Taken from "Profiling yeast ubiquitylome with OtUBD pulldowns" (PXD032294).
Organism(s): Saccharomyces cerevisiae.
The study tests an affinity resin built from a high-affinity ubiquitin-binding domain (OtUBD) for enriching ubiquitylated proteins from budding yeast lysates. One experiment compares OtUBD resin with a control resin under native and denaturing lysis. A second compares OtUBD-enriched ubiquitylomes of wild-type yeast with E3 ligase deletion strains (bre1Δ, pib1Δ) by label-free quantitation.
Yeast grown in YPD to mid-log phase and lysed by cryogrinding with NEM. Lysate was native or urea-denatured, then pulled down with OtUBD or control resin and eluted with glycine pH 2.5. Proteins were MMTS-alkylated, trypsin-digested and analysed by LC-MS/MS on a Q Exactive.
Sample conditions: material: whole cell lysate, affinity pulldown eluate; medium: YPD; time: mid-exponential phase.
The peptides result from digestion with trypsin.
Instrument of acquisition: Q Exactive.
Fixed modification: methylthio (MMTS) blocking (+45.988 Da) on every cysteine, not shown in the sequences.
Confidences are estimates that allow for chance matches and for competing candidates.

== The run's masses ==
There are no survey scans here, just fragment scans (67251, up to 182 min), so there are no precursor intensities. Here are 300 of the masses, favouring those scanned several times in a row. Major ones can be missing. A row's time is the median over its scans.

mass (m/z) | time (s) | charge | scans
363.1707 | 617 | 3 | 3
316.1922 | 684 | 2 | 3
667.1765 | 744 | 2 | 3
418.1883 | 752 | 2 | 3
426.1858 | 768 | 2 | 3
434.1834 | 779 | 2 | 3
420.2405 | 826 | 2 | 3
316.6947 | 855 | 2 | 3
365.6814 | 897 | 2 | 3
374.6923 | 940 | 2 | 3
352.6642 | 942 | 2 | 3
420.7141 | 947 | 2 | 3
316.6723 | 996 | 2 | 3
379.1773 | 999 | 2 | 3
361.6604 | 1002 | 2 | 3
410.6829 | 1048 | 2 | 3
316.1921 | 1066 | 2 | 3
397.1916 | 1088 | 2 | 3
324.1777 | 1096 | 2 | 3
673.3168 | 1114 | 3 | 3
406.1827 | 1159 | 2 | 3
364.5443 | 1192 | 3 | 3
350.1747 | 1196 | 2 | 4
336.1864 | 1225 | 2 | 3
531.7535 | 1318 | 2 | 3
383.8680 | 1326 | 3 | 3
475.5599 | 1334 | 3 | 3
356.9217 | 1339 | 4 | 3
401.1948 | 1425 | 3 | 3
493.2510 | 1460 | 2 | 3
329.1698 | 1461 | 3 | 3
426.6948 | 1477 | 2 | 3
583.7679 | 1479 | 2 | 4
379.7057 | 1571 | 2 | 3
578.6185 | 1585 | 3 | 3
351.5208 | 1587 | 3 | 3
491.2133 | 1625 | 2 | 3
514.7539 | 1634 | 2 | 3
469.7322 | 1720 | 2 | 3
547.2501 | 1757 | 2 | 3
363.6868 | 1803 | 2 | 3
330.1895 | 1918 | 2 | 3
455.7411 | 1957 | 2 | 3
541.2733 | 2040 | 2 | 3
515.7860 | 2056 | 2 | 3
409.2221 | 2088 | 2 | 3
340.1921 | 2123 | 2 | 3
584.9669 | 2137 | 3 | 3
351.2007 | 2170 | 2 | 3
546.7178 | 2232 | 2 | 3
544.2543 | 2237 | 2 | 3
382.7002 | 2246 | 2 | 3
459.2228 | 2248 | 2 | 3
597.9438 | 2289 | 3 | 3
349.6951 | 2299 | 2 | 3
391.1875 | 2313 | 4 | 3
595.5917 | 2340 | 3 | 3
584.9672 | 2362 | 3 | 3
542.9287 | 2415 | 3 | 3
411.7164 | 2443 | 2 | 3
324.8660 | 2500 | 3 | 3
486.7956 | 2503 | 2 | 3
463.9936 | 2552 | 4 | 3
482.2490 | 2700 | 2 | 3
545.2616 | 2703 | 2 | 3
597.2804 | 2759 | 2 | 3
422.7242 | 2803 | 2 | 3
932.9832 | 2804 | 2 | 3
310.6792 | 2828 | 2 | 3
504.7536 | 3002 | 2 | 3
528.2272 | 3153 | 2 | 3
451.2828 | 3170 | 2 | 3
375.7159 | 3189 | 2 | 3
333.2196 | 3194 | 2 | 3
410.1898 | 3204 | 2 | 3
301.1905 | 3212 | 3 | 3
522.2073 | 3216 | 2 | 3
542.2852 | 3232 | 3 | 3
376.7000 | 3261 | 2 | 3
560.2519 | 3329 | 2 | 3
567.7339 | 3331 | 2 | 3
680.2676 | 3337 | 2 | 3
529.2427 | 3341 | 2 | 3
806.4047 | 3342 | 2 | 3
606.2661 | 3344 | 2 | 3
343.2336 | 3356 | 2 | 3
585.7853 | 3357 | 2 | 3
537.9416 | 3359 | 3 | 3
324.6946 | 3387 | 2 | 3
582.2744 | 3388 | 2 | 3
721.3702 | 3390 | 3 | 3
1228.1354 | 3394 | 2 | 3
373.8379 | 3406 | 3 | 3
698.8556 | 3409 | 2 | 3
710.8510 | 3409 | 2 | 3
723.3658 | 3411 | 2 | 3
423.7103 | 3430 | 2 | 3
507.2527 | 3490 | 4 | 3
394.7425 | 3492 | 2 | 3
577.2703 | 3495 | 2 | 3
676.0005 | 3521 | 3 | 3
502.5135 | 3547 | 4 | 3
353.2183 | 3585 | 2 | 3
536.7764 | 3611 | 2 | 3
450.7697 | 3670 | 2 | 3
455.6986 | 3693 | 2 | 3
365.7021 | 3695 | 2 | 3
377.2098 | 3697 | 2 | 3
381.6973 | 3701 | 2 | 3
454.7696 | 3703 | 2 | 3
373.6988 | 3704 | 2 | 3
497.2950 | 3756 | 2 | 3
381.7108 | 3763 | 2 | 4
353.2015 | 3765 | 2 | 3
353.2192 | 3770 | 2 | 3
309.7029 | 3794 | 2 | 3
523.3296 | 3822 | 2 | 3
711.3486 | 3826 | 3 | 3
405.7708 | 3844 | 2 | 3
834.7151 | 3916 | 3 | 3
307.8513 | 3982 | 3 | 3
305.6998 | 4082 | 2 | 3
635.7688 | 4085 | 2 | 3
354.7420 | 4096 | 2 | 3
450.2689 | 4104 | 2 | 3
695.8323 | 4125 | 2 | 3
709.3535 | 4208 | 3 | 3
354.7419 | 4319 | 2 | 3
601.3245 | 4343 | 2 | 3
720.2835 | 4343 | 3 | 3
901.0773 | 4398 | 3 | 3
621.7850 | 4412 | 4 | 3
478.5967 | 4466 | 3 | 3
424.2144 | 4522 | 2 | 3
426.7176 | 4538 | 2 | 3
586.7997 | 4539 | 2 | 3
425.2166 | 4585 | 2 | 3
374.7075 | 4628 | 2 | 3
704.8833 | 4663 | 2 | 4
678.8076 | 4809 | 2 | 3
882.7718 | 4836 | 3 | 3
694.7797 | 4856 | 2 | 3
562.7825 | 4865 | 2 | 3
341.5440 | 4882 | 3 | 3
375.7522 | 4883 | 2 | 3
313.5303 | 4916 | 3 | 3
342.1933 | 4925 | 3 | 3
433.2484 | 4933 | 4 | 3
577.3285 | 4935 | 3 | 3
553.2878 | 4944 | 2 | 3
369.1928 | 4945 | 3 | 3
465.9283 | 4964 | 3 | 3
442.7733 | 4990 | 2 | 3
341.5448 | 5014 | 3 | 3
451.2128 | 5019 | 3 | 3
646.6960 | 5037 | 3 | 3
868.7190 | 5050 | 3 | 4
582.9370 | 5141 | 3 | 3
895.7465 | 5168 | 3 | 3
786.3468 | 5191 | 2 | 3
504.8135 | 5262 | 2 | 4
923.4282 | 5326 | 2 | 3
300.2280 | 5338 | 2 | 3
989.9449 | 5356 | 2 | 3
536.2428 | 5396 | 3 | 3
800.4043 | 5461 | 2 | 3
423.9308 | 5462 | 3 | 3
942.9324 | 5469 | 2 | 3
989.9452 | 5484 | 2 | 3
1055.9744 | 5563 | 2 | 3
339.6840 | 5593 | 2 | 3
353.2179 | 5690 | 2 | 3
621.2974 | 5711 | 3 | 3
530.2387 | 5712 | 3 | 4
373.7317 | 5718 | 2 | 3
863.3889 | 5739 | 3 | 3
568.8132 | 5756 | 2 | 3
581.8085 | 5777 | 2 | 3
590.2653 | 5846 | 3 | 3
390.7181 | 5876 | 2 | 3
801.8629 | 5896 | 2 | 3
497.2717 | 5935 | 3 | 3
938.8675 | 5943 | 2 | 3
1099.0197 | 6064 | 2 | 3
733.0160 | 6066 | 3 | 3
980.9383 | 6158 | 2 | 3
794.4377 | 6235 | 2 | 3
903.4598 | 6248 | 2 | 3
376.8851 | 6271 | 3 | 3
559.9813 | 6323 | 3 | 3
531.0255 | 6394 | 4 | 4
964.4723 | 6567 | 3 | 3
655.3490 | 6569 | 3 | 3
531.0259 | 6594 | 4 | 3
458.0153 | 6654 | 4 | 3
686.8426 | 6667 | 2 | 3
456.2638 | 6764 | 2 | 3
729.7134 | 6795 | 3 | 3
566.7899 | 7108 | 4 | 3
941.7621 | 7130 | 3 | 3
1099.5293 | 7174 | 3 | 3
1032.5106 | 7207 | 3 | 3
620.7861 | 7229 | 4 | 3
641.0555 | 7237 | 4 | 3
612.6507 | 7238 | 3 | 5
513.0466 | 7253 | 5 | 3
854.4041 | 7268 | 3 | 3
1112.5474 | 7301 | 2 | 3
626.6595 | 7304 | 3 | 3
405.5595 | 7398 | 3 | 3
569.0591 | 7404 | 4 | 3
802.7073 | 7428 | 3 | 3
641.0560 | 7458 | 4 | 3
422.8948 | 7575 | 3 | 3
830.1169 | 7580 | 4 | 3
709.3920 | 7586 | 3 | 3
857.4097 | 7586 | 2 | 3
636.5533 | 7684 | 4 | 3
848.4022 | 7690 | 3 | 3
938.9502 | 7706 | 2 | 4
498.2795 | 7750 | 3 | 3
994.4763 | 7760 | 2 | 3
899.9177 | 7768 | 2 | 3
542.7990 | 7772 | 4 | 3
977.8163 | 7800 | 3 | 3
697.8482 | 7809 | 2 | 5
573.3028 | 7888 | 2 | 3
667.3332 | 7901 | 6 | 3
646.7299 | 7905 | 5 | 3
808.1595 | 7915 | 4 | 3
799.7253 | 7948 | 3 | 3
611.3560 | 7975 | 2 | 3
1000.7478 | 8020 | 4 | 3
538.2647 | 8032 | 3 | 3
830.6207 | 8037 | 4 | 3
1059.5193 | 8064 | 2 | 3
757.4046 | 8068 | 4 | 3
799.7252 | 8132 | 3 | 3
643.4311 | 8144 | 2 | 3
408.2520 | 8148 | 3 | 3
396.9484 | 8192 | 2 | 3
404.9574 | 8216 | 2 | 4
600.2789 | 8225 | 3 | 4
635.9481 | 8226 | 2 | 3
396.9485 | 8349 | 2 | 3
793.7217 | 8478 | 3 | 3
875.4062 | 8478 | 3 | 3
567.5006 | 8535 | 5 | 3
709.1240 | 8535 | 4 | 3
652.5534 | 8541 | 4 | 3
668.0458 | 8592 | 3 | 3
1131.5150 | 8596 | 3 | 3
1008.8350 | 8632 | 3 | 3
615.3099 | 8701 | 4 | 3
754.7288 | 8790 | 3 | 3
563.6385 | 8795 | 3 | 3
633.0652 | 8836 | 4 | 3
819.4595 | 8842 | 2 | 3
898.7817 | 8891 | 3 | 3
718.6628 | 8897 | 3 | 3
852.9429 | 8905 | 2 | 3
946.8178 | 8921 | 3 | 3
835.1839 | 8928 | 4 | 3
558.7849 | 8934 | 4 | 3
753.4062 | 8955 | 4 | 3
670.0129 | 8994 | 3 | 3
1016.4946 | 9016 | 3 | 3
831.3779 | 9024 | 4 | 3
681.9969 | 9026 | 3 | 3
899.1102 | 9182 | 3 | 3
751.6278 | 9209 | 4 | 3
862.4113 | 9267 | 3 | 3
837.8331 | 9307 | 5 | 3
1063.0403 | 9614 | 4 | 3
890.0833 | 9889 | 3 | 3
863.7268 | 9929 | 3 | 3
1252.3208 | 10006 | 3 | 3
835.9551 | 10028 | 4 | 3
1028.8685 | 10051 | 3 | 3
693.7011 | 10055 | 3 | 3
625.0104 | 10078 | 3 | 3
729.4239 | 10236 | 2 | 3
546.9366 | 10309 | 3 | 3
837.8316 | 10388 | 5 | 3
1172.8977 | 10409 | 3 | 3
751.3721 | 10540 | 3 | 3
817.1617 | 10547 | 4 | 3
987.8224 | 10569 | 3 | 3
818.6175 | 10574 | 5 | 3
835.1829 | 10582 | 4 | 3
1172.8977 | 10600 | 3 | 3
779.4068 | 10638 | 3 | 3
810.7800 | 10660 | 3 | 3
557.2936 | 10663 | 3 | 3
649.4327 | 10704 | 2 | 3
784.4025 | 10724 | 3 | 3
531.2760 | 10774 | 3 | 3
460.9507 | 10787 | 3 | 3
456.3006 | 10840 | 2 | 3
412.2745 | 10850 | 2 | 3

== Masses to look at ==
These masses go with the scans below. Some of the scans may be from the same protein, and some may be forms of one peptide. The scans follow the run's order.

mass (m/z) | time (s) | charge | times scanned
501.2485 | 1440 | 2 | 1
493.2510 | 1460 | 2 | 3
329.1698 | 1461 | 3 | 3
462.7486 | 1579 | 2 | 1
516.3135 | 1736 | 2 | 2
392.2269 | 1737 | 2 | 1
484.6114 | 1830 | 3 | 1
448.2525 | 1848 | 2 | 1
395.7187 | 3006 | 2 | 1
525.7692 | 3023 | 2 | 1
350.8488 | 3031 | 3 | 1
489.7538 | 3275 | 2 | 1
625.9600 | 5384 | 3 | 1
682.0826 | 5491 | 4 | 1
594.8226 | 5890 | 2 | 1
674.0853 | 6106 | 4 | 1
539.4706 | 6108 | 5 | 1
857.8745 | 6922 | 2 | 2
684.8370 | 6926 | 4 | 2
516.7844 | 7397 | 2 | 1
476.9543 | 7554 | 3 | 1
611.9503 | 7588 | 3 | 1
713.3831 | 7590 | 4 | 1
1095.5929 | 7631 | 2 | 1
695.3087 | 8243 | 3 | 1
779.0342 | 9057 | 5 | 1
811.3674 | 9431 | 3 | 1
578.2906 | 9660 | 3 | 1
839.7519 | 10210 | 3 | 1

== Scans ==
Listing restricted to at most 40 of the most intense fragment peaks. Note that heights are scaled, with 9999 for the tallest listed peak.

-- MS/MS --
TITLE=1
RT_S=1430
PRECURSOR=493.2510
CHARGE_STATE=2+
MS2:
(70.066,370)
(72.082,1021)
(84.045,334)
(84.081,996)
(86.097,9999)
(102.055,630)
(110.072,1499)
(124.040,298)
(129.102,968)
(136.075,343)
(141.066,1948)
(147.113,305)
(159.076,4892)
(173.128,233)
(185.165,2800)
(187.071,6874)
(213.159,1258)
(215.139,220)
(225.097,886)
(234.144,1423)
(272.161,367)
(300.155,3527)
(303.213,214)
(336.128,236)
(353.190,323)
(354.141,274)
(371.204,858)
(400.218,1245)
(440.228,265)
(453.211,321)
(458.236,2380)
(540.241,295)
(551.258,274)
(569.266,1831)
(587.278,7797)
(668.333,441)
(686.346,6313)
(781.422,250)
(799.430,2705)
Interpretation: GELVESHSK
Confidence in the match: confident, 99%
From: Elongation factor 3A (YEF3, P16521)
Ions assigned:
immonium V	72.082
immonium E-H2O	84.045
immonium K-NH3	84.081
immonium L/I	86.097
immonium E	102.055
immonium H	110.072
y1-H2O	129.102
y1	147.113
a2	159.076
internal LV-CO	185.165
b2	187.071
internal LV	213.159
internal SH	225.097
y2	234.144
a3	272.161
b3	300.155
internal ESH-H2O	336.128
y3-H2O	353.190
internal ESH	354.141
y3	371.204
y7²⁺	400.218
y4-H2O	440.228
internal VESH	453.211
y4	458.236
y5-H2O	569.266
y5	587.278
y6-H2O	668.333
y6	686.346
y7-H2O	781.422
y7	799.430

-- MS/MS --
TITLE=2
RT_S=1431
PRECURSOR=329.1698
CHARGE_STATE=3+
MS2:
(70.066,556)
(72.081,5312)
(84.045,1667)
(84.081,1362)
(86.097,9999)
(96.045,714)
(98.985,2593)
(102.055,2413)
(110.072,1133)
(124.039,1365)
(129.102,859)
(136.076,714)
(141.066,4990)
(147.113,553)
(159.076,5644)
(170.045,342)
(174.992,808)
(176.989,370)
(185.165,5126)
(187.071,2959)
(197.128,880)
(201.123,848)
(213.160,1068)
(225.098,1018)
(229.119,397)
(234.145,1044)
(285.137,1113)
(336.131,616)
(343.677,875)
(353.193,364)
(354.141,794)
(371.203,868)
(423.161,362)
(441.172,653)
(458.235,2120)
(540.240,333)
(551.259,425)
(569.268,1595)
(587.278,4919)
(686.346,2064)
The same neutral mass as scan 1, at another charge and at about the same time. Recurring here: scan 1's b2, y1, y2, y3, y4, y5 and y6.
Interpretation: GELVESHSK
Confidence in the match: confident, 99%
From: Elongation factor 3A (YEF3, P16521)
Ions assigned:
immonium V	72.081
immonium E-H2O	84.045
immonium K-NH3	84.081
immonium L/I	86.097
immonium E	102.055
immonium H	110.072
y1-H2O	129.102
y1	147.113
a2	159.076
internal LV-CO	185.165
b2	187.071
internal VE-CO	201.123
internal LV	213.160
internal SH	225.098
internal VE	229.119
y2	234.145
y5-H2O²⁺	285.137
internal ESH-H2O	336.131
y6²⁺	343.677
y3-H2O	353.193
internal ESH	354.141
y3	371.203
internal ESHS	441.172
y4	458.235
y5-H2O	569.268
y5	587.278
y6	686.346

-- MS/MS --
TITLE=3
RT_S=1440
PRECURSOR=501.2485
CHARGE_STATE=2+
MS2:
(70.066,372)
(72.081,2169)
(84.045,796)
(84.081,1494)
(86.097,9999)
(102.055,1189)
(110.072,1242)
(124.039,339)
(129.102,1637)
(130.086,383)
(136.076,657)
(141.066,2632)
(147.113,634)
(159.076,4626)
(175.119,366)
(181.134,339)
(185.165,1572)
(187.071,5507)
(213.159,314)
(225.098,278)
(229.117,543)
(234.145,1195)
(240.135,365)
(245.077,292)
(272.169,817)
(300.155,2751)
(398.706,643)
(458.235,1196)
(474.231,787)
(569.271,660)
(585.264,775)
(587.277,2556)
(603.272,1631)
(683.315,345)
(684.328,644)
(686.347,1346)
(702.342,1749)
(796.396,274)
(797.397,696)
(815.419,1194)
Compared with scan 2, this peptide measures about 15.99 Da heavier. The peaks in common include scan 2's b2, y1 and y2. Shifted by that mass: scan 2's y4 to 474.231, y5 to 603.272, y6 to 702.342.
Interpretation: GELVESH(ox)SK
Confidence in the match: likely, 70%
From: Elongation factor 3A (YEF3, P16521), if the peptide is right
Ions assigned:
immonium V	72.081
immonium E-H2O	84.045
immonium K-NH3	84.081
immonium L/I	86.097
immonium E	102.055
immonium H	110.072
y1-H2O	129.102
y1-NH3	130.086
y1	147.113
a2	159.076
internal LV-CO	185.165
b2	187.071
internal LV	213.159
internal VE	229.117
y2	234.145
b3	300.155
y4	474.231
y5-H2O	585.264
y5	603.272
y6-H2O	684.328
y6	702.342
y7	815.419

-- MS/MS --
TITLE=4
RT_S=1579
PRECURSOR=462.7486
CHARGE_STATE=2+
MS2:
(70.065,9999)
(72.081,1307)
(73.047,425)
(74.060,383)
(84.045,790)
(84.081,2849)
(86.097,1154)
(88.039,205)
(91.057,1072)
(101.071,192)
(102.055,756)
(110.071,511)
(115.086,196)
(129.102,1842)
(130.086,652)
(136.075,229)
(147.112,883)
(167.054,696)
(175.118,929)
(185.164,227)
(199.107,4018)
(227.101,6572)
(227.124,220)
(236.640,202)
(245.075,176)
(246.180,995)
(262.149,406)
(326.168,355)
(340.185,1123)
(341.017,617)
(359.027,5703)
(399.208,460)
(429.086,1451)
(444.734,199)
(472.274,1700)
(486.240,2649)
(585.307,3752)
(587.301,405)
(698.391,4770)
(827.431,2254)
Interpretation: PEIVSHSR
Confidence in the match: confident, 99%
From: Elongation factor 3A (YEF3, P16521)
Ions assigned:
immonium P	70.065
immonium V	72.081
immonium E-H2O	84.045
immonium L/I	86.097
immonium E	102.055
immonium H	110.071
y1	175.118
a2	199.107
b2	227.101
y2	262.149
b3	340.185
y3	399.208
y4	486.240
y5	585.307
y6	698.391
y7	827.431

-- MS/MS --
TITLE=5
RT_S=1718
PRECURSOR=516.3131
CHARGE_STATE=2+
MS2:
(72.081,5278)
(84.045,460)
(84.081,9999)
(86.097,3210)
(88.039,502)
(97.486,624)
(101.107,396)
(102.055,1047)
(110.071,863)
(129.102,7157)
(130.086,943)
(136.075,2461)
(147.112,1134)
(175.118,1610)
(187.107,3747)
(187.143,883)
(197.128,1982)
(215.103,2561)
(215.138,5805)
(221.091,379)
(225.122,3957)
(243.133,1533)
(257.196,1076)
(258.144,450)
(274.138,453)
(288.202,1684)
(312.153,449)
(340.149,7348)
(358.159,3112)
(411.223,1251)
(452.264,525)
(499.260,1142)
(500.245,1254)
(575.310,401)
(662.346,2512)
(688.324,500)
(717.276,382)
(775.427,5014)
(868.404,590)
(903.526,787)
Interpretation: KKLSSAELR
Confidence in the match: confident, 99%
From: Elongation factor 3A (YEF3, P16521)
Ions assigned:
immonium E-H2O	84.045
immonium K-NH3	84.081
immonium L/I	86.097
a1	101.107
immonium E	102.055
y1	175.118
b2	257.196
y2	288.202
y8²⁺	452.264
y5	575.310
y6	662.346
y7	775.427
y8	903.526

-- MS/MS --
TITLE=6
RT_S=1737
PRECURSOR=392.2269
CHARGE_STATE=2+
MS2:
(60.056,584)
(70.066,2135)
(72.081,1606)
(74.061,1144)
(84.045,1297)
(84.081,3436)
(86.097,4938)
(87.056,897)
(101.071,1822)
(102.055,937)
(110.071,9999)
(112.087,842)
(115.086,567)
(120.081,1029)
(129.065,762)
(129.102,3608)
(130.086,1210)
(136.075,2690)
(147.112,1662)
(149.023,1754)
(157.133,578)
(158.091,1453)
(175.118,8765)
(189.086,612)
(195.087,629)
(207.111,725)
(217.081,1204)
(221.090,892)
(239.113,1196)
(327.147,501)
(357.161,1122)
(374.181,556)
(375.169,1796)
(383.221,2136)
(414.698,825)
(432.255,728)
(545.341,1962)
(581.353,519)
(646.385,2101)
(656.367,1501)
Interpretation: HTISVAR
Confidence in the match: probable, 95%
From: Vacuolar protein sorting-associated protein 41 (VPS41, P38959)
Ions assigned:
immonium V	72.081
immonium T	74.061
immonium L/I	86.097
immonium H	110.071
immonium R-NH3	112.087
y1-NH3	158.091
y1	175.118
b2	239.113
parent-H2O²⁺	383.221
y4	432.255
y5	545.341
y6	646.385

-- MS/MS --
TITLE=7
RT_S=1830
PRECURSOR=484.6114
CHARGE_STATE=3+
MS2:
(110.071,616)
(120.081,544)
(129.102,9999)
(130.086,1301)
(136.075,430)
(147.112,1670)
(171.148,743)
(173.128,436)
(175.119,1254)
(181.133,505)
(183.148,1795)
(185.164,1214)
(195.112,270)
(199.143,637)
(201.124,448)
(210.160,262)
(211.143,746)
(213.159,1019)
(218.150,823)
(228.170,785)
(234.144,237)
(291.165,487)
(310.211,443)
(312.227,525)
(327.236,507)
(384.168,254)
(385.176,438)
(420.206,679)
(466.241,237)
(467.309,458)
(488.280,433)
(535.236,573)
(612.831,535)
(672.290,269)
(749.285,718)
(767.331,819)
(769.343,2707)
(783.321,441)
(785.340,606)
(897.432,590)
Interpretation: not identified

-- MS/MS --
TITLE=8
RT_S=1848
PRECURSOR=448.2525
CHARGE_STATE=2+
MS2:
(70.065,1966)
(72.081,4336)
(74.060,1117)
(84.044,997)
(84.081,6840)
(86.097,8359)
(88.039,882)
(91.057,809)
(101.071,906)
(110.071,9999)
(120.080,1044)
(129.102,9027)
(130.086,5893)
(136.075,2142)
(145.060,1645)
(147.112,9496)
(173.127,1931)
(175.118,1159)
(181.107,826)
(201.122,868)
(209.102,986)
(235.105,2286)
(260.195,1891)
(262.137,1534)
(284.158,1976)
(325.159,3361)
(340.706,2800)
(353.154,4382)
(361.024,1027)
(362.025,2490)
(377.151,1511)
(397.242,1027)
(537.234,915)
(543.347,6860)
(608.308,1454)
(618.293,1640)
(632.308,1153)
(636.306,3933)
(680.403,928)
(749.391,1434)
Interpretation: SGAHPSVLK
Confidence in the match: confident, 99%
From: Pyrroline-5-carboxylate reductase (PRO3, P32263)
Ions assigned:
immonium P	70.065
immonium V	72.081
immonium K-NH3	84.081
immonium L/I	86.097
immonium H	110.071
y1-H2O	129.102
y1-NH3	130.086
b2	145.060
y1	147.112
internal AH-CO	181.107
internal AH	209.102
y2	260.195
internal PSV	284.158
a4	325.159
y6²⁺	340.706
b4	353.154
internal PSVL	397.242
b6	537.234
y5	543.347
a7	608.308
b7-H2O	618.293
b7	636.306
y6	680.403
b8	749.391

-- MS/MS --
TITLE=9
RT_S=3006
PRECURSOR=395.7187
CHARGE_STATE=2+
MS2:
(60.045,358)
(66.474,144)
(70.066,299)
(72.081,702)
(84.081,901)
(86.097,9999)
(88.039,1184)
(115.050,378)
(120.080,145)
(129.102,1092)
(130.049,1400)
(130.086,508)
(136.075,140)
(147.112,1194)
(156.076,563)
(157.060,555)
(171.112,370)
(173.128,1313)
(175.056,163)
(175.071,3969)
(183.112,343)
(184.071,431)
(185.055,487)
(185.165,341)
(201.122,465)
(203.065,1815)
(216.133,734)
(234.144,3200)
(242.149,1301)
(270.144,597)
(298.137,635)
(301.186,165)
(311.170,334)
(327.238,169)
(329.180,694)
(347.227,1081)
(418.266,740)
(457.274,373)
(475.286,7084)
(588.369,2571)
Interpretation: DSLGALSK
Confidence in the match: confident, 99%
From: Elongation factor 3A (YEF3, P16521) (or a close relative)
Ions assigned:
immonium S	60.045
immonium K-NH3	84.081
immonium L/I	86.097
a1	88.039
y1-H2O	129.102
y1-NH3	130.086
y1	147.112
internal LG	171.112
a2	175.071
b2-H2O	185.055
y4-NH3²⁺	201.122
b2	203.065
y2-H2O	216.133
y2	234.144
internal LGA	242.149
b3-H2O	298.137
internal SLGA	329.180
y3	347.227
y4	418.266
y5-H2O	457.274
y5	475.286
y6	588.369

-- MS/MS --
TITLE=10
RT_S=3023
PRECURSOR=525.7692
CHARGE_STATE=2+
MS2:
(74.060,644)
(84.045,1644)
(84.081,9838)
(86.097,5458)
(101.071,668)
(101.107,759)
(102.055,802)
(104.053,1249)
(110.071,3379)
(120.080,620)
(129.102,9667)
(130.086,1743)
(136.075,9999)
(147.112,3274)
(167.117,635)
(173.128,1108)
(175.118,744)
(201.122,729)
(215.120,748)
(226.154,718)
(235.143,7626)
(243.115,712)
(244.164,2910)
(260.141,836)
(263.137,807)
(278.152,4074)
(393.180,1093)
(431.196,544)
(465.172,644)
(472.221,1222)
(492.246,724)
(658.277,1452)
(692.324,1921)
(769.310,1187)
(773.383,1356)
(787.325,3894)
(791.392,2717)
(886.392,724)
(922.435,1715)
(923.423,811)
Interpretation: KMVAEVDMK
Confidence in the match: confident, 99%
From: Elongation factor 3A (YEF3, P16521)
Ions assigned:
immonium E-H2O	84.045
immonium K-NH3	84.081
a1	101.107
immonium E	102.055
immonium M	104.053
y1-H2O	129.102
y1-NH3	130.086
y1	147.112
b2-NH3	243.115
b2	260.141
y2	278.152
y3	393.180
internal MVAE	431.196
y4	492.246
y6	692.324
b7	773.383
y7	791.392
y8	922.435

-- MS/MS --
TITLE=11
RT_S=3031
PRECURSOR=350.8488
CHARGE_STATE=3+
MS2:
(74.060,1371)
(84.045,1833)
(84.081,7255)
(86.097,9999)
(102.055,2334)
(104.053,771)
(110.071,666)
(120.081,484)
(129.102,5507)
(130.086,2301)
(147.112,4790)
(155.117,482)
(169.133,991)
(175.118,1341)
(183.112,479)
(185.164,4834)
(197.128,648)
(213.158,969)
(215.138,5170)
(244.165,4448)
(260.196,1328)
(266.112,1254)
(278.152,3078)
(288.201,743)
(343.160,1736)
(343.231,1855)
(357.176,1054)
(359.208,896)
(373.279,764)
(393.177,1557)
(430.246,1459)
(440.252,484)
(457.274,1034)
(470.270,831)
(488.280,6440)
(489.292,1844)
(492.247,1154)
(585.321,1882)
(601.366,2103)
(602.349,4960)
The same neutral mass as scan 10, at another charge and at about the same time. Shared peaks include that scan's y1, y2, y3 and y4.
Interpretation: KMVAEVDMK
Confidence in the match: confident, 99%
From: Elongation factor 3A (YEF3, P16521)
Ions assigned:
y1²⁺	74.060
immonium E-H2O	84.045
immonium K-NH3	84.081
immonium E	102.055
immonium M	104.053
y1-H2O	129.102
y1-NH3	130.086
y1	147.112
y2	278.152
b3	359.208
y3	393.177
b4	430.246
y4	492.247

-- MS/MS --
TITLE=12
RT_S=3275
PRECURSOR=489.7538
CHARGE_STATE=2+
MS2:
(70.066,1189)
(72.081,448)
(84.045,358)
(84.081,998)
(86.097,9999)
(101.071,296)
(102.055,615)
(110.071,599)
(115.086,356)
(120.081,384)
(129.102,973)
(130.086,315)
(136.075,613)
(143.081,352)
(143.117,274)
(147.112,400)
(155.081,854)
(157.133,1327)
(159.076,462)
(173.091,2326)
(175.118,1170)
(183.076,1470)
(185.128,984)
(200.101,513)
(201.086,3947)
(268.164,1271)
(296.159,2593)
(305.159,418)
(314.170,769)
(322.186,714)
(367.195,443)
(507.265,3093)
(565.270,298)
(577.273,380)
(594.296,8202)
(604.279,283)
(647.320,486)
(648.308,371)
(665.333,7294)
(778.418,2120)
Interpretation: EALASGQFR
Confidence in the match: confident, 99%
From: Elongation factor 3A (YEF3, P16521) (or a close relative)
Ions assigned:
immonium E-H2O	84.045
immonium L/I	86.097
immonium Q	101.071
a1	102.055
immonium F	120.081
internal AL-CO	157.133
internal AS	159.076
a2	173.091
y1	175.118
b2-H2O	183.076
internal AL	185.128
b2	201.086
b3-H2O	296.159
y2-NH3	305.159
b3	314.170
y2	322.186
b4-H2O	367.195
y4	507.265
y5-NH3	577.273
y5	594.296
y6-H2O	647.320
y6-NH3	648.308
y6	665.333
y7	778.418

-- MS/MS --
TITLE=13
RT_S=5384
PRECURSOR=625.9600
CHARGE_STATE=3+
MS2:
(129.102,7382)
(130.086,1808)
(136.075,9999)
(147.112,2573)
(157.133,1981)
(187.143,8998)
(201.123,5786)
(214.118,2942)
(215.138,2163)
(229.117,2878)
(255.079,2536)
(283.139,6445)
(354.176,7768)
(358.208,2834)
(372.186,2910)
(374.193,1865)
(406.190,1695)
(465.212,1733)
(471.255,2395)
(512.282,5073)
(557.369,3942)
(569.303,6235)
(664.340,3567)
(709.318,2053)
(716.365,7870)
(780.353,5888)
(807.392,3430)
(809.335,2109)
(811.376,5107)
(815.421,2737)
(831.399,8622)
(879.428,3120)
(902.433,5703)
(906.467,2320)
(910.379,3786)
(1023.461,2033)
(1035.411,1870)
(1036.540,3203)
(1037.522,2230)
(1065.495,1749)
Interpretation: LAHDLNM(ox)YADFGPGPNK
Confidence in the match: confident, 99%
From: Protein CWH43 (CWH43, P25618)
Ions assigned:
y1-H2O	129.102
y1-NH3	130.086
immonium Y	136.075
y1	147.112
a2	157.133
internal DL-CO	201.123
internal DL	229.117
y3	358.208
b7²⁺	406.190
y5	512.282
y6	569.303
b6	664.340
y7	716.365
b7	811.376
y8	831.399
y9	902.433
y10	1065.495

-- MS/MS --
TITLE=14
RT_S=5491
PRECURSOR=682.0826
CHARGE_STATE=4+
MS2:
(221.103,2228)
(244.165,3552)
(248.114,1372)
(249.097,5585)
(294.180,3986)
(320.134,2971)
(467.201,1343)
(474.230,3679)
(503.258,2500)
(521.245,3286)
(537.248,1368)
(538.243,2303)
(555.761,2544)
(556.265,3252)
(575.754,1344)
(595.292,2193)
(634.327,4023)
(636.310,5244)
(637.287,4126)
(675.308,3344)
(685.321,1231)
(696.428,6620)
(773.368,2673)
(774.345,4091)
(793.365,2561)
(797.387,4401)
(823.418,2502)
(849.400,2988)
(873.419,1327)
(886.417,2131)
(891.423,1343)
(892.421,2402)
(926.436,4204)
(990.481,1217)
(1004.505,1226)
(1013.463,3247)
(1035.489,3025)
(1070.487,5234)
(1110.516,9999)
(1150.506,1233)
Interpretation: QHAFAHIESHLDKTPSEYIQW(diox)R
Confidence in the match: possible, 40%
From: Elongation factor 3A (YEF3, P16521) (or a close relative), if the peptide is right
Ions assigned:
b2-H2O	248.114
b2-NH3	249.097
b3-NH3	320.134
b4-NH3	467.201
y3	521.245
b5-H2O	537.248
b5-NH3	538.243
y8²⁺	555.761
y8²⁺+i	556.265
y4	634.327
b11²⁺	636.310
y5	797.387
y6	926.436
y7	1013.463
y8	1110.516

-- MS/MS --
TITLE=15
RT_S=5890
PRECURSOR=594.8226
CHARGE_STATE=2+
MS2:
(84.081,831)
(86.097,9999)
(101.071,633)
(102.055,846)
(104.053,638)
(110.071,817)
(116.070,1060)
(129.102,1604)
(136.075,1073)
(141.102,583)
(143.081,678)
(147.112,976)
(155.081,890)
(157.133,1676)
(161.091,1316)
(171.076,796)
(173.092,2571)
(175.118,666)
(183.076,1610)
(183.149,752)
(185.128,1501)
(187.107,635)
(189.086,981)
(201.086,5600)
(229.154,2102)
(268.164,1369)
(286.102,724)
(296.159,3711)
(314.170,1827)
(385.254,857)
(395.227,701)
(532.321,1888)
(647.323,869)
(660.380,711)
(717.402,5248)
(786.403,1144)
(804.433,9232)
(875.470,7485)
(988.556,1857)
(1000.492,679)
Compared with scan 12, this peptide measures about 210.14 Da heavier. Shared peaks include scan 12's b2 and b3. Moved by the same mass: scan 12's y1 to 385.254 (y3 here), y2 to 532.321 (y4 here), y4 to 717.402 (y6 here), y5 to 804.433 (y7 here), y6 to 875.470 (y8 here).
Interpretation: EALASGQFRPL
Confidence in the match: confident, 99%
From: Elongation factor 3A (YEF3, P16521)
Ions assigned:
immonium L/I	86.097
immonium Q	101.071
a1	102.055
internal AL-CO	157.133
a2	173.092
b2-H2O	183.076
internal AL	185.128
b2	201.086
y2	229.154
b3-H2O	296.159
b3	314.170
y3	385.254
y4	532.321
y5	660.380
y6	717.402
y7	804.433
y8	875.470
y9	988.556

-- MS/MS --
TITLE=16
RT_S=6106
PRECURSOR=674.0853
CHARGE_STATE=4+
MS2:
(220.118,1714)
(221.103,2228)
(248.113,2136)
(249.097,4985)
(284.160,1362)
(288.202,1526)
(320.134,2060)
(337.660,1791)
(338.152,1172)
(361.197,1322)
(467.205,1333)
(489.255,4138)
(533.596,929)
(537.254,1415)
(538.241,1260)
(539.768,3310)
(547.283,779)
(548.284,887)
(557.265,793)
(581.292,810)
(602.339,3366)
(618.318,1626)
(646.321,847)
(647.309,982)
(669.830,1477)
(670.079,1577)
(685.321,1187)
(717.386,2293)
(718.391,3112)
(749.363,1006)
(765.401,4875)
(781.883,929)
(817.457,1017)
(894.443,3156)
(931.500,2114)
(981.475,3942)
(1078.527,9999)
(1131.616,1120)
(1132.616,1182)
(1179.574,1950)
Interpretation: QHAFAHIESHLDKTPSEYIQWR
Confidence in the match: probable, 90%
From: Elongation factor 3A (YEF3, P16521) (or a close relative)
Ions assigned:
b2-H2O	248.113
b2-NH3	249.097
b3-NH3	320.134
b6-H2O²⁺	337.660
b6-NH3²⁺	338.152
y2	361.197
b4-NH3	467.205
y3	489.255
b5-H2O	537.254
b5-NH3	538.241
y8²⁺	539.768
y9-H2O²⁺	581.292
y4	602.339
parent-NH3⁴⁺	669.830
parent-NH3⁴⁺+i	670.079
b12-NH3²⁺	685.321
b13-NH3²⁺	749.363
y5	765.401
y6	894.443
y7	981.475
y8	1078.527
y9	1179.574

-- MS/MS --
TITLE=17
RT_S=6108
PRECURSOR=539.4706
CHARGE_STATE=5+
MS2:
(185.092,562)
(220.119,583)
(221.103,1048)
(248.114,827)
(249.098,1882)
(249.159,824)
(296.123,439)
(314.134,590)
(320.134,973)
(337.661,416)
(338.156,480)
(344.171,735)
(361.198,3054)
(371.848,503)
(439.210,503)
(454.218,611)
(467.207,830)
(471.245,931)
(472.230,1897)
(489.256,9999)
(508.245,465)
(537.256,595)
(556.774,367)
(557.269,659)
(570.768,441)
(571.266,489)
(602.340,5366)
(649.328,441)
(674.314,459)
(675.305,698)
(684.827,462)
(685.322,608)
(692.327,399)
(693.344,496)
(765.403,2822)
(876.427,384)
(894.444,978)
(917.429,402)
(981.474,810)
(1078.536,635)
Same neutral mass as scan 16, at another charge and at about the same time. Shared peaks include scan 16's y2, y3, y4, y5, y6, y7 and y8.
Interpretation: QHAFAHIESHLDKTPSEYIQWR
Confidence in the match: probable, 90%
From: Elongation factor 3A (YEF3, P16521) (or a close relative)
Ions assigned:
internal PS	185.092
b2-H2O	248.114
b2-NH3	249.098
internal PSE-H2O	296.123
internal PSE	314.134
b3-NH3	320.134
b6-H2O²⁺	337.661
b6-NH3²⁺	338.156
y2-NH3	344.171
y2	361.198
y6-NH3²⁺	439.210
b4-NH3	467.207
y3-H2O	471.245
y3-NH3	472.230
y3	489.256
b5-H2O	537.256
b10-H2O²⁺	570.768
b10-NH3²⁺	571.266
y4	602.340
b6-H2O	674.314
b6-NH3	675.305
b12-H2O²⁺	684.827
b12-NH3²⁺	685.322
b6	692.327
y5	765.403
y6-H2O	876.427
y6	894.444
b8-NH3	917.429
y7	981.474
y8	1078.536

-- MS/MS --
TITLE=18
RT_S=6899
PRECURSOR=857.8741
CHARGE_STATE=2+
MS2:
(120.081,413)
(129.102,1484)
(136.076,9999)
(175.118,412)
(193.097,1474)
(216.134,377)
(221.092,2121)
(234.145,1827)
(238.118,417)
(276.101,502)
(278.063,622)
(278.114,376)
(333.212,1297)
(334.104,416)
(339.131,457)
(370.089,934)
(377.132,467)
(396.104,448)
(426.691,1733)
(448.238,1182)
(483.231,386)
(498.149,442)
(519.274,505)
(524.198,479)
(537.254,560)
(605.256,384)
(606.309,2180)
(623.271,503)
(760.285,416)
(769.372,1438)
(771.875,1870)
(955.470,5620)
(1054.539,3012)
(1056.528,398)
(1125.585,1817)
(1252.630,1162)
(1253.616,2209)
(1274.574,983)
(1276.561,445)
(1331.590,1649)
Interpretation: YGYGCAVVSYSADVSK
Confidence in the match: confident, 99%
From: Pyrroline-5-carboxylate reductase (PRO3, P32263)
Ions assigned:
y1-H2O	129.102
immonium Y	136.076
a2	193.097
y2-H2O	216.134
b2	221.092
y2	234.145
internal GCA	278.063
internal GYG	278.114
y3	333.212
internal YGC	370.089
internal GCAV	377.132
y4	448.238
y5	519.274
y6	606.309
b7	760.285
y7	769.372
y9	955.470
y10	1054.539
y11	1125.585
y12	1274.574
y13	1331.590

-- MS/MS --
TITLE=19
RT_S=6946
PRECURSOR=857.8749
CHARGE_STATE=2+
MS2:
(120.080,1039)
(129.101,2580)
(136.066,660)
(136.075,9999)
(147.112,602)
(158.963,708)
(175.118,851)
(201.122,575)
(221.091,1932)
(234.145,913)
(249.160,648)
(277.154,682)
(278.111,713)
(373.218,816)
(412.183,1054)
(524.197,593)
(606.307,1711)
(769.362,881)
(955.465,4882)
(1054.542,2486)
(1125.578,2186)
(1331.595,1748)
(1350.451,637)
Same precursor as scan 18. The peaks in common include that scan's b2, y2, y6, y7, y9, y10, y11 and y13.
Interpretation: YGYGCAVVSYSADVSK
Confidence in the match: confident, 99%
From: Pyrroline-5-carboxylate reductase (PRO3, P32263)
Ions assigned:
y1-H2O	129.101
immonium Y	136.075
y1	147.112
b2	221.091
y2	234.145
internal GYG	278.111
y6	606.307
y7	769.362
y9	955.465
y10	1054.542
y11	1125.578
y13	1331.595

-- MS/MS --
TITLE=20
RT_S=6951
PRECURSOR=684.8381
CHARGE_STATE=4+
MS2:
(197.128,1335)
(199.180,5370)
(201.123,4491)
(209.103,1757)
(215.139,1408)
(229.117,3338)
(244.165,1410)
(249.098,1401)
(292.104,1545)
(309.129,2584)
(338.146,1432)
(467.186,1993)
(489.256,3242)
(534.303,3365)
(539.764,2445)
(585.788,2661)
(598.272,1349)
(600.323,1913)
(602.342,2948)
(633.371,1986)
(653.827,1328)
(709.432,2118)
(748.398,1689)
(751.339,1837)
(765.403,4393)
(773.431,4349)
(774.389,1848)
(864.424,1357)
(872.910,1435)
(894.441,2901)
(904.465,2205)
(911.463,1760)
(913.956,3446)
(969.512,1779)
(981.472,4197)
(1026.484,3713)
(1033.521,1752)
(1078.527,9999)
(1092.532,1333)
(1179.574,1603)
Interpretation: (carb)-QHAFAHIESHLDKTPSEYIQWR
Confidence in the match: unlikely, 30%
From: Elongation factor 3A (YEF3, P16521) (or a close relative), if the peptide is right
Ions assigned:
b2-NH3	292.104
b2	309.129
y3	489.256
y8²⁺	539.764
b5	598.272
y4	602.342
y5	765.403
y6	894.441
y7	981.472
y8	1078.527
y9	1179.574

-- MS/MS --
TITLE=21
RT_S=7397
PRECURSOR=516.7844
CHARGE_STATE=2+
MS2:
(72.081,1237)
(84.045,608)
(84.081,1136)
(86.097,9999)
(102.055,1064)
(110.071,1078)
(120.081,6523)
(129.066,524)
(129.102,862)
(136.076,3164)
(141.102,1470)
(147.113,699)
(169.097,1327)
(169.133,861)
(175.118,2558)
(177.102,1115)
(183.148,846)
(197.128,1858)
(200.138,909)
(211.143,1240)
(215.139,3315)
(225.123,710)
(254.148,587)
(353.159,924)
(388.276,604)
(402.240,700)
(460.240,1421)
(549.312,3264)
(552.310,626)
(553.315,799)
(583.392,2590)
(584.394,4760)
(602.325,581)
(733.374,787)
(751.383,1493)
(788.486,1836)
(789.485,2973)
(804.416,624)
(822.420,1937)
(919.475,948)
Interpretation: no reliable match

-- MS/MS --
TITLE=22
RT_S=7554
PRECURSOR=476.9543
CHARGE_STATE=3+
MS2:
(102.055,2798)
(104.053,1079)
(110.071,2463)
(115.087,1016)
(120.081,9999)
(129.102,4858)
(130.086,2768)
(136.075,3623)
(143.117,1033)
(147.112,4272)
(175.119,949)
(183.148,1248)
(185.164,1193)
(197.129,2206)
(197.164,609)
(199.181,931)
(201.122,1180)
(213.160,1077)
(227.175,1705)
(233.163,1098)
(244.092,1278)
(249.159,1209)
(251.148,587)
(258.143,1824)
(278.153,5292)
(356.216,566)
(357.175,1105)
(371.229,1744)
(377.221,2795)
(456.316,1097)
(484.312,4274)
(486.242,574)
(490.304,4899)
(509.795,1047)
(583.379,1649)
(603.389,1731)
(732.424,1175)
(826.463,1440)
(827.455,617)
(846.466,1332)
Interpretation: KELIVNEILVMK
Confidence in the match: confident, 99%
From: Serine/threonine-protein kinase CLA4 (CLA4, P48562)
Ions assigned:
immonium E	102.055
immonium M	104.053
y1-H2O	129.102
y1-NH3	130.086
y1	147.112
internal IV-CO	185.164
internal LI-CO	199.181
internal IV	213.160
internal LI	227.175
internal NE	244.092
b2	258.143
y2	278.153
internal ELI	356.216
internal NEI	357.175
b3	371.229
y3	377.221
a4	456.316
b4	484.312
y4	490.304
b5	583.379
y5	603.389
y6	732.424
b7	826.463
y7	846.466

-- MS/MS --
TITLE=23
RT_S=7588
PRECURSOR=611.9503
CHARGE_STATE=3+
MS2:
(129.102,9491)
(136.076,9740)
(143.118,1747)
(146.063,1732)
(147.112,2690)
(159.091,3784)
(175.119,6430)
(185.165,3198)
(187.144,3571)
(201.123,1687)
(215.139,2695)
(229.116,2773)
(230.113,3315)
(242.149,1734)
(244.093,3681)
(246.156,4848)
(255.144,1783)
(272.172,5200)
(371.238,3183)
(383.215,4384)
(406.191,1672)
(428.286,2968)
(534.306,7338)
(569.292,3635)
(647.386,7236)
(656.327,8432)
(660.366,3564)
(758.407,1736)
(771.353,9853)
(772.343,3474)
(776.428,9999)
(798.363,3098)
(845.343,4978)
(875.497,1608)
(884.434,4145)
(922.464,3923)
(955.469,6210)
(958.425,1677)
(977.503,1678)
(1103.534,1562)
Interpretation: GGNM(ox)DQLFALDSWAHR
Confidence in the match: probable, 90%
From: Arginyl-tRNA--protein transferase 1 (ATE1, P16639)
Ions assigned:
immonium W	159.091
y1	175.119
y3	383.215
y4	569.292
y5	656.327
y6	771.353
y7	884.434
y8	955.469

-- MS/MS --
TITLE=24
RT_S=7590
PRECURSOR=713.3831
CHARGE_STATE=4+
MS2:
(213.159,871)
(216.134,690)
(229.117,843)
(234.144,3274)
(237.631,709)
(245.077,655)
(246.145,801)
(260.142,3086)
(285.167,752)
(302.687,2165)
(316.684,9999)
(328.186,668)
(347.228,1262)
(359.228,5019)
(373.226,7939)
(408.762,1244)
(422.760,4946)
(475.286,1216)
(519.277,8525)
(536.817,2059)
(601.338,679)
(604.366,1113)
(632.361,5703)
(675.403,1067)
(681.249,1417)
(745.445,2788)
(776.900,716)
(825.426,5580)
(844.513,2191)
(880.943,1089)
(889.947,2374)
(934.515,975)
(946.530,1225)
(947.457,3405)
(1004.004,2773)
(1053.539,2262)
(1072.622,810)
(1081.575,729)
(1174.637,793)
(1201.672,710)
Compared with scan 9, the neutral mass is about 2060.08 Da heavier. Recurring here: scan 9's y2, y3 and y5.
Interpretation: QRPHLIVLDEPTNYLDRDSLGALSK
Confidence in the match: confident, 98%
From: Elongation factor 3A (YEF3, P16521) (or a close relative)
Ions assigned:
internal IV	213.159
y2-H2O	216.134
internal LD	229.117
y2	234.144
internal DE	245.077
b4²⁺	260.142
b2	285.167
b5²⁺	316.684
internal VLD	328.186
y3	347.228
b6²⁺	373.226
b7²⁺	422.760
y5	475.286
b4	519.277
b9²⁺	536.817
b10²⁺	601.338
a5	604.366
b5	632.361
y7	675.403
b6	745.445
y14²⁺	776.900
y15²⁺	825.426
b7	844.513
y16-H2O²⁺	880.943
y16²⁺	889.947
y9	946.530
y17²⁺	947.457
y18²⁺	1004.004
y19²⁺	1053.539
b9	1072.622
y11	1174.637
b10	1201.672

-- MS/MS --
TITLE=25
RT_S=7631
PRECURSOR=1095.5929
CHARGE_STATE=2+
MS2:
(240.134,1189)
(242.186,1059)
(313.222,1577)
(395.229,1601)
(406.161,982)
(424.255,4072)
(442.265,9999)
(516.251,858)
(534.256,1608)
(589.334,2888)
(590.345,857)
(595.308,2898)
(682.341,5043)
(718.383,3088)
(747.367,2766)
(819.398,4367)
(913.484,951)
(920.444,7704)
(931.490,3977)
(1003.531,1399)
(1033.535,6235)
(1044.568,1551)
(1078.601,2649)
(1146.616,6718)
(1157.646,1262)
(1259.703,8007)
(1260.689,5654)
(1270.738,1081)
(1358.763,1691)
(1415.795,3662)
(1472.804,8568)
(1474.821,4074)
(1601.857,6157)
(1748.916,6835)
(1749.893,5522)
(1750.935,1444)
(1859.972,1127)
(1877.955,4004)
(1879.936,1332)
Interpretation: ALKEFEGGVIIITHSAEFTK
Confidence in the match: confident, 99%
From: Elongation factor 3A (YEF3, P16521)
Ions assigned:
internal LK	242.186
b3	313.222
y3	395.229
internal EFE	406.161
b4-H2O	424.255
b4	442.265
internal KEFE	534.256
b5	589.334
y5	595.308
y6	682.341
b6	718.383
y7	819.398
b9-H2O	913.484
y8	920.444
b9	931.490
y18²⁺	1003.531
y9	1033.535
b10	1044.568
y10	1146.616
b11	1157.646
y11	1259.703
b12	1270.738
y12	1358.763
y13	1415.795
y14	1472.804
y15	1601.857
y16	1748.916
y17-H2O	1859.972
y17	1877.955

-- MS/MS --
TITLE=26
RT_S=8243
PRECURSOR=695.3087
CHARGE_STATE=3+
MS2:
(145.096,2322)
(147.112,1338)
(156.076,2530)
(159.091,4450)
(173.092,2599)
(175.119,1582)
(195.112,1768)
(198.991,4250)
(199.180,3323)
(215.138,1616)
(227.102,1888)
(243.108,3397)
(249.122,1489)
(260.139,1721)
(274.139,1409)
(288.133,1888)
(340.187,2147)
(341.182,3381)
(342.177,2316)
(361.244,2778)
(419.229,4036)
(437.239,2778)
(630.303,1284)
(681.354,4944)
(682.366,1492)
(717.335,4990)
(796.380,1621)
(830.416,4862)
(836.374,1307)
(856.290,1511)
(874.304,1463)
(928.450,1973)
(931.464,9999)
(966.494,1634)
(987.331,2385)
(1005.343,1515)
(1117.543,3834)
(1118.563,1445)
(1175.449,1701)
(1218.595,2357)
Interpretation: EIEEHCSMLGLDPEIVSH
Confidence in the match: confident, 99%
From: Elongation factor 3A (YEF3, P16521)
Ions assigned:
y1	156.076
a2	215.138
y2	243.108
internal PEI	340.187
y6²⁺	341.182
y3	342.177
y6	681.354
y7	796.380
b7-H2O	856.290
b7	874.304
y9	966.494
b8-H2O	987.331
b8	1005.343
b10	1175.449

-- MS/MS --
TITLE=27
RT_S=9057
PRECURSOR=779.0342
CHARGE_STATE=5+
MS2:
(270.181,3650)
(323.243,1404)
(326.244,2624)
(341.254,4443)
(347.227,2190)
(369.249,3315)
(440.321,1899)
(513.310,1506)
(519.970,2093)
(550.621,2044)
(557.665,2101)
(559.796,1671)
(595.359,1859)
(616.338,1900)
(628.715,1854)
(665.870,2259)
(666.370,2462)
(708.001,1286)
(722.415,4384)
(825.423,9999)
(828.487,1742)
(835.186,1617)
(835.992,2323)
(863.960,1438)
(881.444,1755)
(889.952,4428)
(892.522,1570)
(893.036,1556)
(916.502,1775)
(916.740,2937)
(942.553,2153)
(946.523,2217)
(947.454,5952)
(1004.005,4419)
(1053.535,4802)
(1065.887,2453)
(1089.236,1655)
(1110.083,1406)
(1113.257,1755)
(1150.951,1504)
Interpretation: VKLVLAAGTWQRPHLIVLDEPTNYLDRDSLGALSK selected as M+2
Confidence in the match: probable, 90%
From: Elongation factor 3A (YEF3, P16521)
Ions assigned:
b3-H2O	323.243
internal LVL	326.244
b3	341.254
y3	347.227
b4	440.321
b14³⁺	519.970
y15³⁺	550.621
b15³⁺	557.665
b16³⁺	595.359
y15²⁺	825.423
b15²⁺	835.992
y16-NH3²⁺	881.444
y16²⁺	889.952
b16²⁺	892.522
y9	946.523
y17²⁺	947.454
y18²⁺	1004.005
y19²⁺	1053.535
y29³⁺	1089.236
y20²⁺	1110.083

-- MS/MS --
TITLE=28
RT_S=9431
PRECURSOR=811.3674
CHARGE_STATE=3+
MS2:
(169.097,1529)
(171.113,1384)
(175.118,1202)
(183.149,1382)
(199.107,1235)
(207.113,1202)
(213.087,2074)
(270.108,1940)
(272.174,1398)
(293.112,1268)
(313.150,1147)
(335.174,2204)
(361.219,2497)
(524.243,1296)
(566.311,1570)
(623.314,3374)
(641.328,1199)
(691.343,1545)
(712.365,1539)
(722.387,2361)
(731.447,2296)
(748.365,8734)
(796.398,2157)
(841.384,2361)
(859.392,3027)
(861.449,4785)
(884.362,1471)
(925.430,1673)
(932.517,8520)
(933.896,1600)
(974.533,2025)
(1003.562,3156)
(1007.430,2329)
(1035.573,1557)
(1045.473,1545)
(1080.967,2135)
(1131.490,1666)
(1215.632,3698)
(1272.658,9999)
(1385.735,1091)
Interpretation: FKNTYEYECSFLLGENIGMK
Confidence in the match: probable, 90%
From: Elongation factor 3A (YEF3, P16521) (or a close relative)
Ions assigned:
y3	335.174
y6	691.343
y7	748.365
y8	861.449
y9	974.533

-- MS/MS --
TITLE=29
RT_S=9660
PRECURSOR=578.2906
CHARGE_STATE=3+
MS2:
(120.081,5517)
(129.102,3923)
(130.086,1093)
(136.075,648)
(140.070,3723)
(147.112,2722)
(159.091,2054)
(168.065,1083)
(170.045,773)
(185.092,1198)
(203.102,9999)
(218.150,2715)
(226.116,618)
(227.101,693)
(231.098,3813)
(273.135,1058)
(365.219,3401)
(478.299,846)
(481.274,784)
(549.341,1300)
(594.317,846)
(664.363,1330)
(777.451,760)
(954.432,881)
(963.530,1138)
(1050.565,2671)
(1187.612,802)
Interpretation: TESDLHSWLDAIFAK
Confidence in the match: confident, 99%
From: Serine/threonine-protein kinase CLA4 (CLA4, P48562)
Ions assigned:
immonium F	120.081
y1-H2O	129.102
y1-NH3	130.086
y1	147.112
immonium W	159.091
a2	203.102
y2	218.150
b2	231.098
y3	365.219
y4	478.299
y5	549.341
y10²⁺	594.317
y6	664.363
y7	777.451
y8	963.530
y9	1050.565
y10	1187.612

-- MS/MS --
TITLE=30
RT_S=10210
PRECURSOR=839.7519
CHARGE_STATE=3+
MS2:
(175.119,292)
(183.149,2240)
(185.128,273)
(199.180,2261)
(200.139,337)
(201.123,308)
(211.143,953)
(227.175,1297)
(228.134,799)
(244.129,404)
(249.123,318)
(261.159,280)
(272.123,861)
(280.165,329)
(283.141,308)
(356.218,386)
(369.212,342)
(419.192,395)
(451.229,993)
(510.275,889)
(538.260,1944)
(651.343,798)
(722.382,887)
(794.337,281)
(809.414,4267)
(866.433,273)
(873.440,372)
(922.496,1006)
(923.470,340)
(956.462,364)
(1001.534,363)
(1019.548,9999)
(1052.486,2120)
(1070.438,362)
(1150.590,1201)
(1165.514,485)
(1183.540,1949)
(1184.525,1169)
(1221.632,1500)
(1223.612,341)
Interpretation: LIEFGFTDEMIAMPISALSGGW(kyn)K
Confidence in the match: probable, 85%
From: Elongation factor 3A (YEF3, P16521)
Ions assigned:
internal PI-CO	183.149
internal IA	185.128
a2	199.180
internal IS	201.123
internal PI	211.143
b2	227.175
internal FT	249.123
b3	356.218
internal PISA	369.212
y4	451.229
y10²⁺	510.275
y5	538.260
y6	651.343
y7	722.382
y8	809.414
y9	922.496
y10-H2O	1001.534
y10	1019.548
b9	1052.486
y11	1150.590
b10-H2O	1165.514
b10	1183.540
y12	1221.632

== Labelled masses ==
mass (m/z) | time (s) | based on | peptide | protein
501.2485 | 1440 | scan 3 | GELVESH(ox)SK (uncertain) | YEF3, if the peptide is right
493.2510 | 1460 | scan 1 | GELVESHSK | YEF3
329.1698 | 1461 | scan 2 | GELVESHSK | YEF3
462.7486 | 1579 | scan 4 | PEIVSHSR | YEF3
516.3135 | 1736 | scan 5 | KKLSSAELR | YEF3
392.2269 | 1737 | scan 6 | HTISVAR | VPS41
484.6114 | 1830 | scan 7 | unknown | -
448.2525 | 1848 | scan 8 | SGAHPSVLK | PRO3
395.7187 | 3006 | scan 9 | DSLGALSK | YEF3 (or a close relative)
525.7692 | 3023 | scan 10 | KMVAEVDMK | YEF3
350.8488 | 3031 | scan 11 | KMVAEVDMK | YEF3
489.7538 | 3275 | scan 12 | EALASGQFR | YEF3 (or a close relative)
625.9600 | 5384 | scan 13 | LAHDLNM(ox)YADFGPGPNK | CWH43
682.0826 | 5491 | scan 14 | QHAFAHIESHLDKTPSEYIQW(diox)R (only a guess) | YEF3 (or a close relative), if the peptide is right
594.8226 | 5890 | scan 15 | EALASGQFRPL | YEF3
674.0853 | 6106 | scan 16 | QHAFAHIESHLDKTPSEYIQWR | YEF3 (or a close relative)
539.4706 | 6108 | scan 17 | QHAFAHIESHLDKTPSEYIQWR | YEF3 (or a close relative)
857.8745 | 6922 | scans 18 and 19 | YGYGCAVVSYSADVSK | PRO3
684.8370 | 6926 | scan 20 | (carb)-QHAFAHIESHLDKTPSEYIQWR (only a guess) | YEF3 (or a close relative), if the peptide is right
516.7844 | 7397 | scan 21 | unknown | -
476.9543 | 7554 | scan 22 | KELIVNEILVMK | CLA4
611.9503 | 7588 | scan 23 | GGNM(ox)DQLFALDSWAHR | ATE1
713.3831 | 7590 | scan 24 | QRPHLIVLDEPTNYLDRDSLGALSK | YEF3 (or a close relative)
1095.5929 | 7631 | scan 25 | ALKEFEGGVIIITHSAEFTK | YEF3
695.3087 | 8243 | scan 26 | EIEEHCSMLGLDPEIVSH | YEF3
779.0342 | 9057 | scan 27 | VKLVLAAGTWQRPHLIVLDEPTNYLDRDSLGALSK selected as M+2 | YEF3
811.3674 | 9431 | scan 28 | FKNTYEYECSFLLGENIGMK | YEF3 (or a close relative)
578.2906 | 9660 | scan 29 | TESDLHSWLDAIFAK | CLA4
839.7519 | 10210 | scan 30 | LIEFGFTDEMIAMPISALSGGW(kyn)K | YEF3

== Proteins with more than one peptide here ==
- Scans 1, 2, 4, 5, 9, 10, 11, 12, 15, 16, 17, 24, 25, 26, 27, 28 and 30: 14 peptides of Elongation factor 3A (YEF3, P16521). These scans cover residues 527-549, 738-759, 806-825, 843-870, 874-893, 903-957 and 1012-1020 of its 1044 residues. 5 of the peptides could also come from a close relative. Scans 3, 14 and 20 may belong here too.
- Scans 8, 18 and 19: 2 peptides of Pyrroline-5-carboxylate reductase (PRO3, P32263). These scans cover residues 141-156 and 233-241 of its 286 residues.
- Scans 22 and 29: 2 peptides of Serine/threonine-protein kinase CLA4 (CLA4, P48562). These scans cover residues 163-177 and 604-615 of its 842 residues.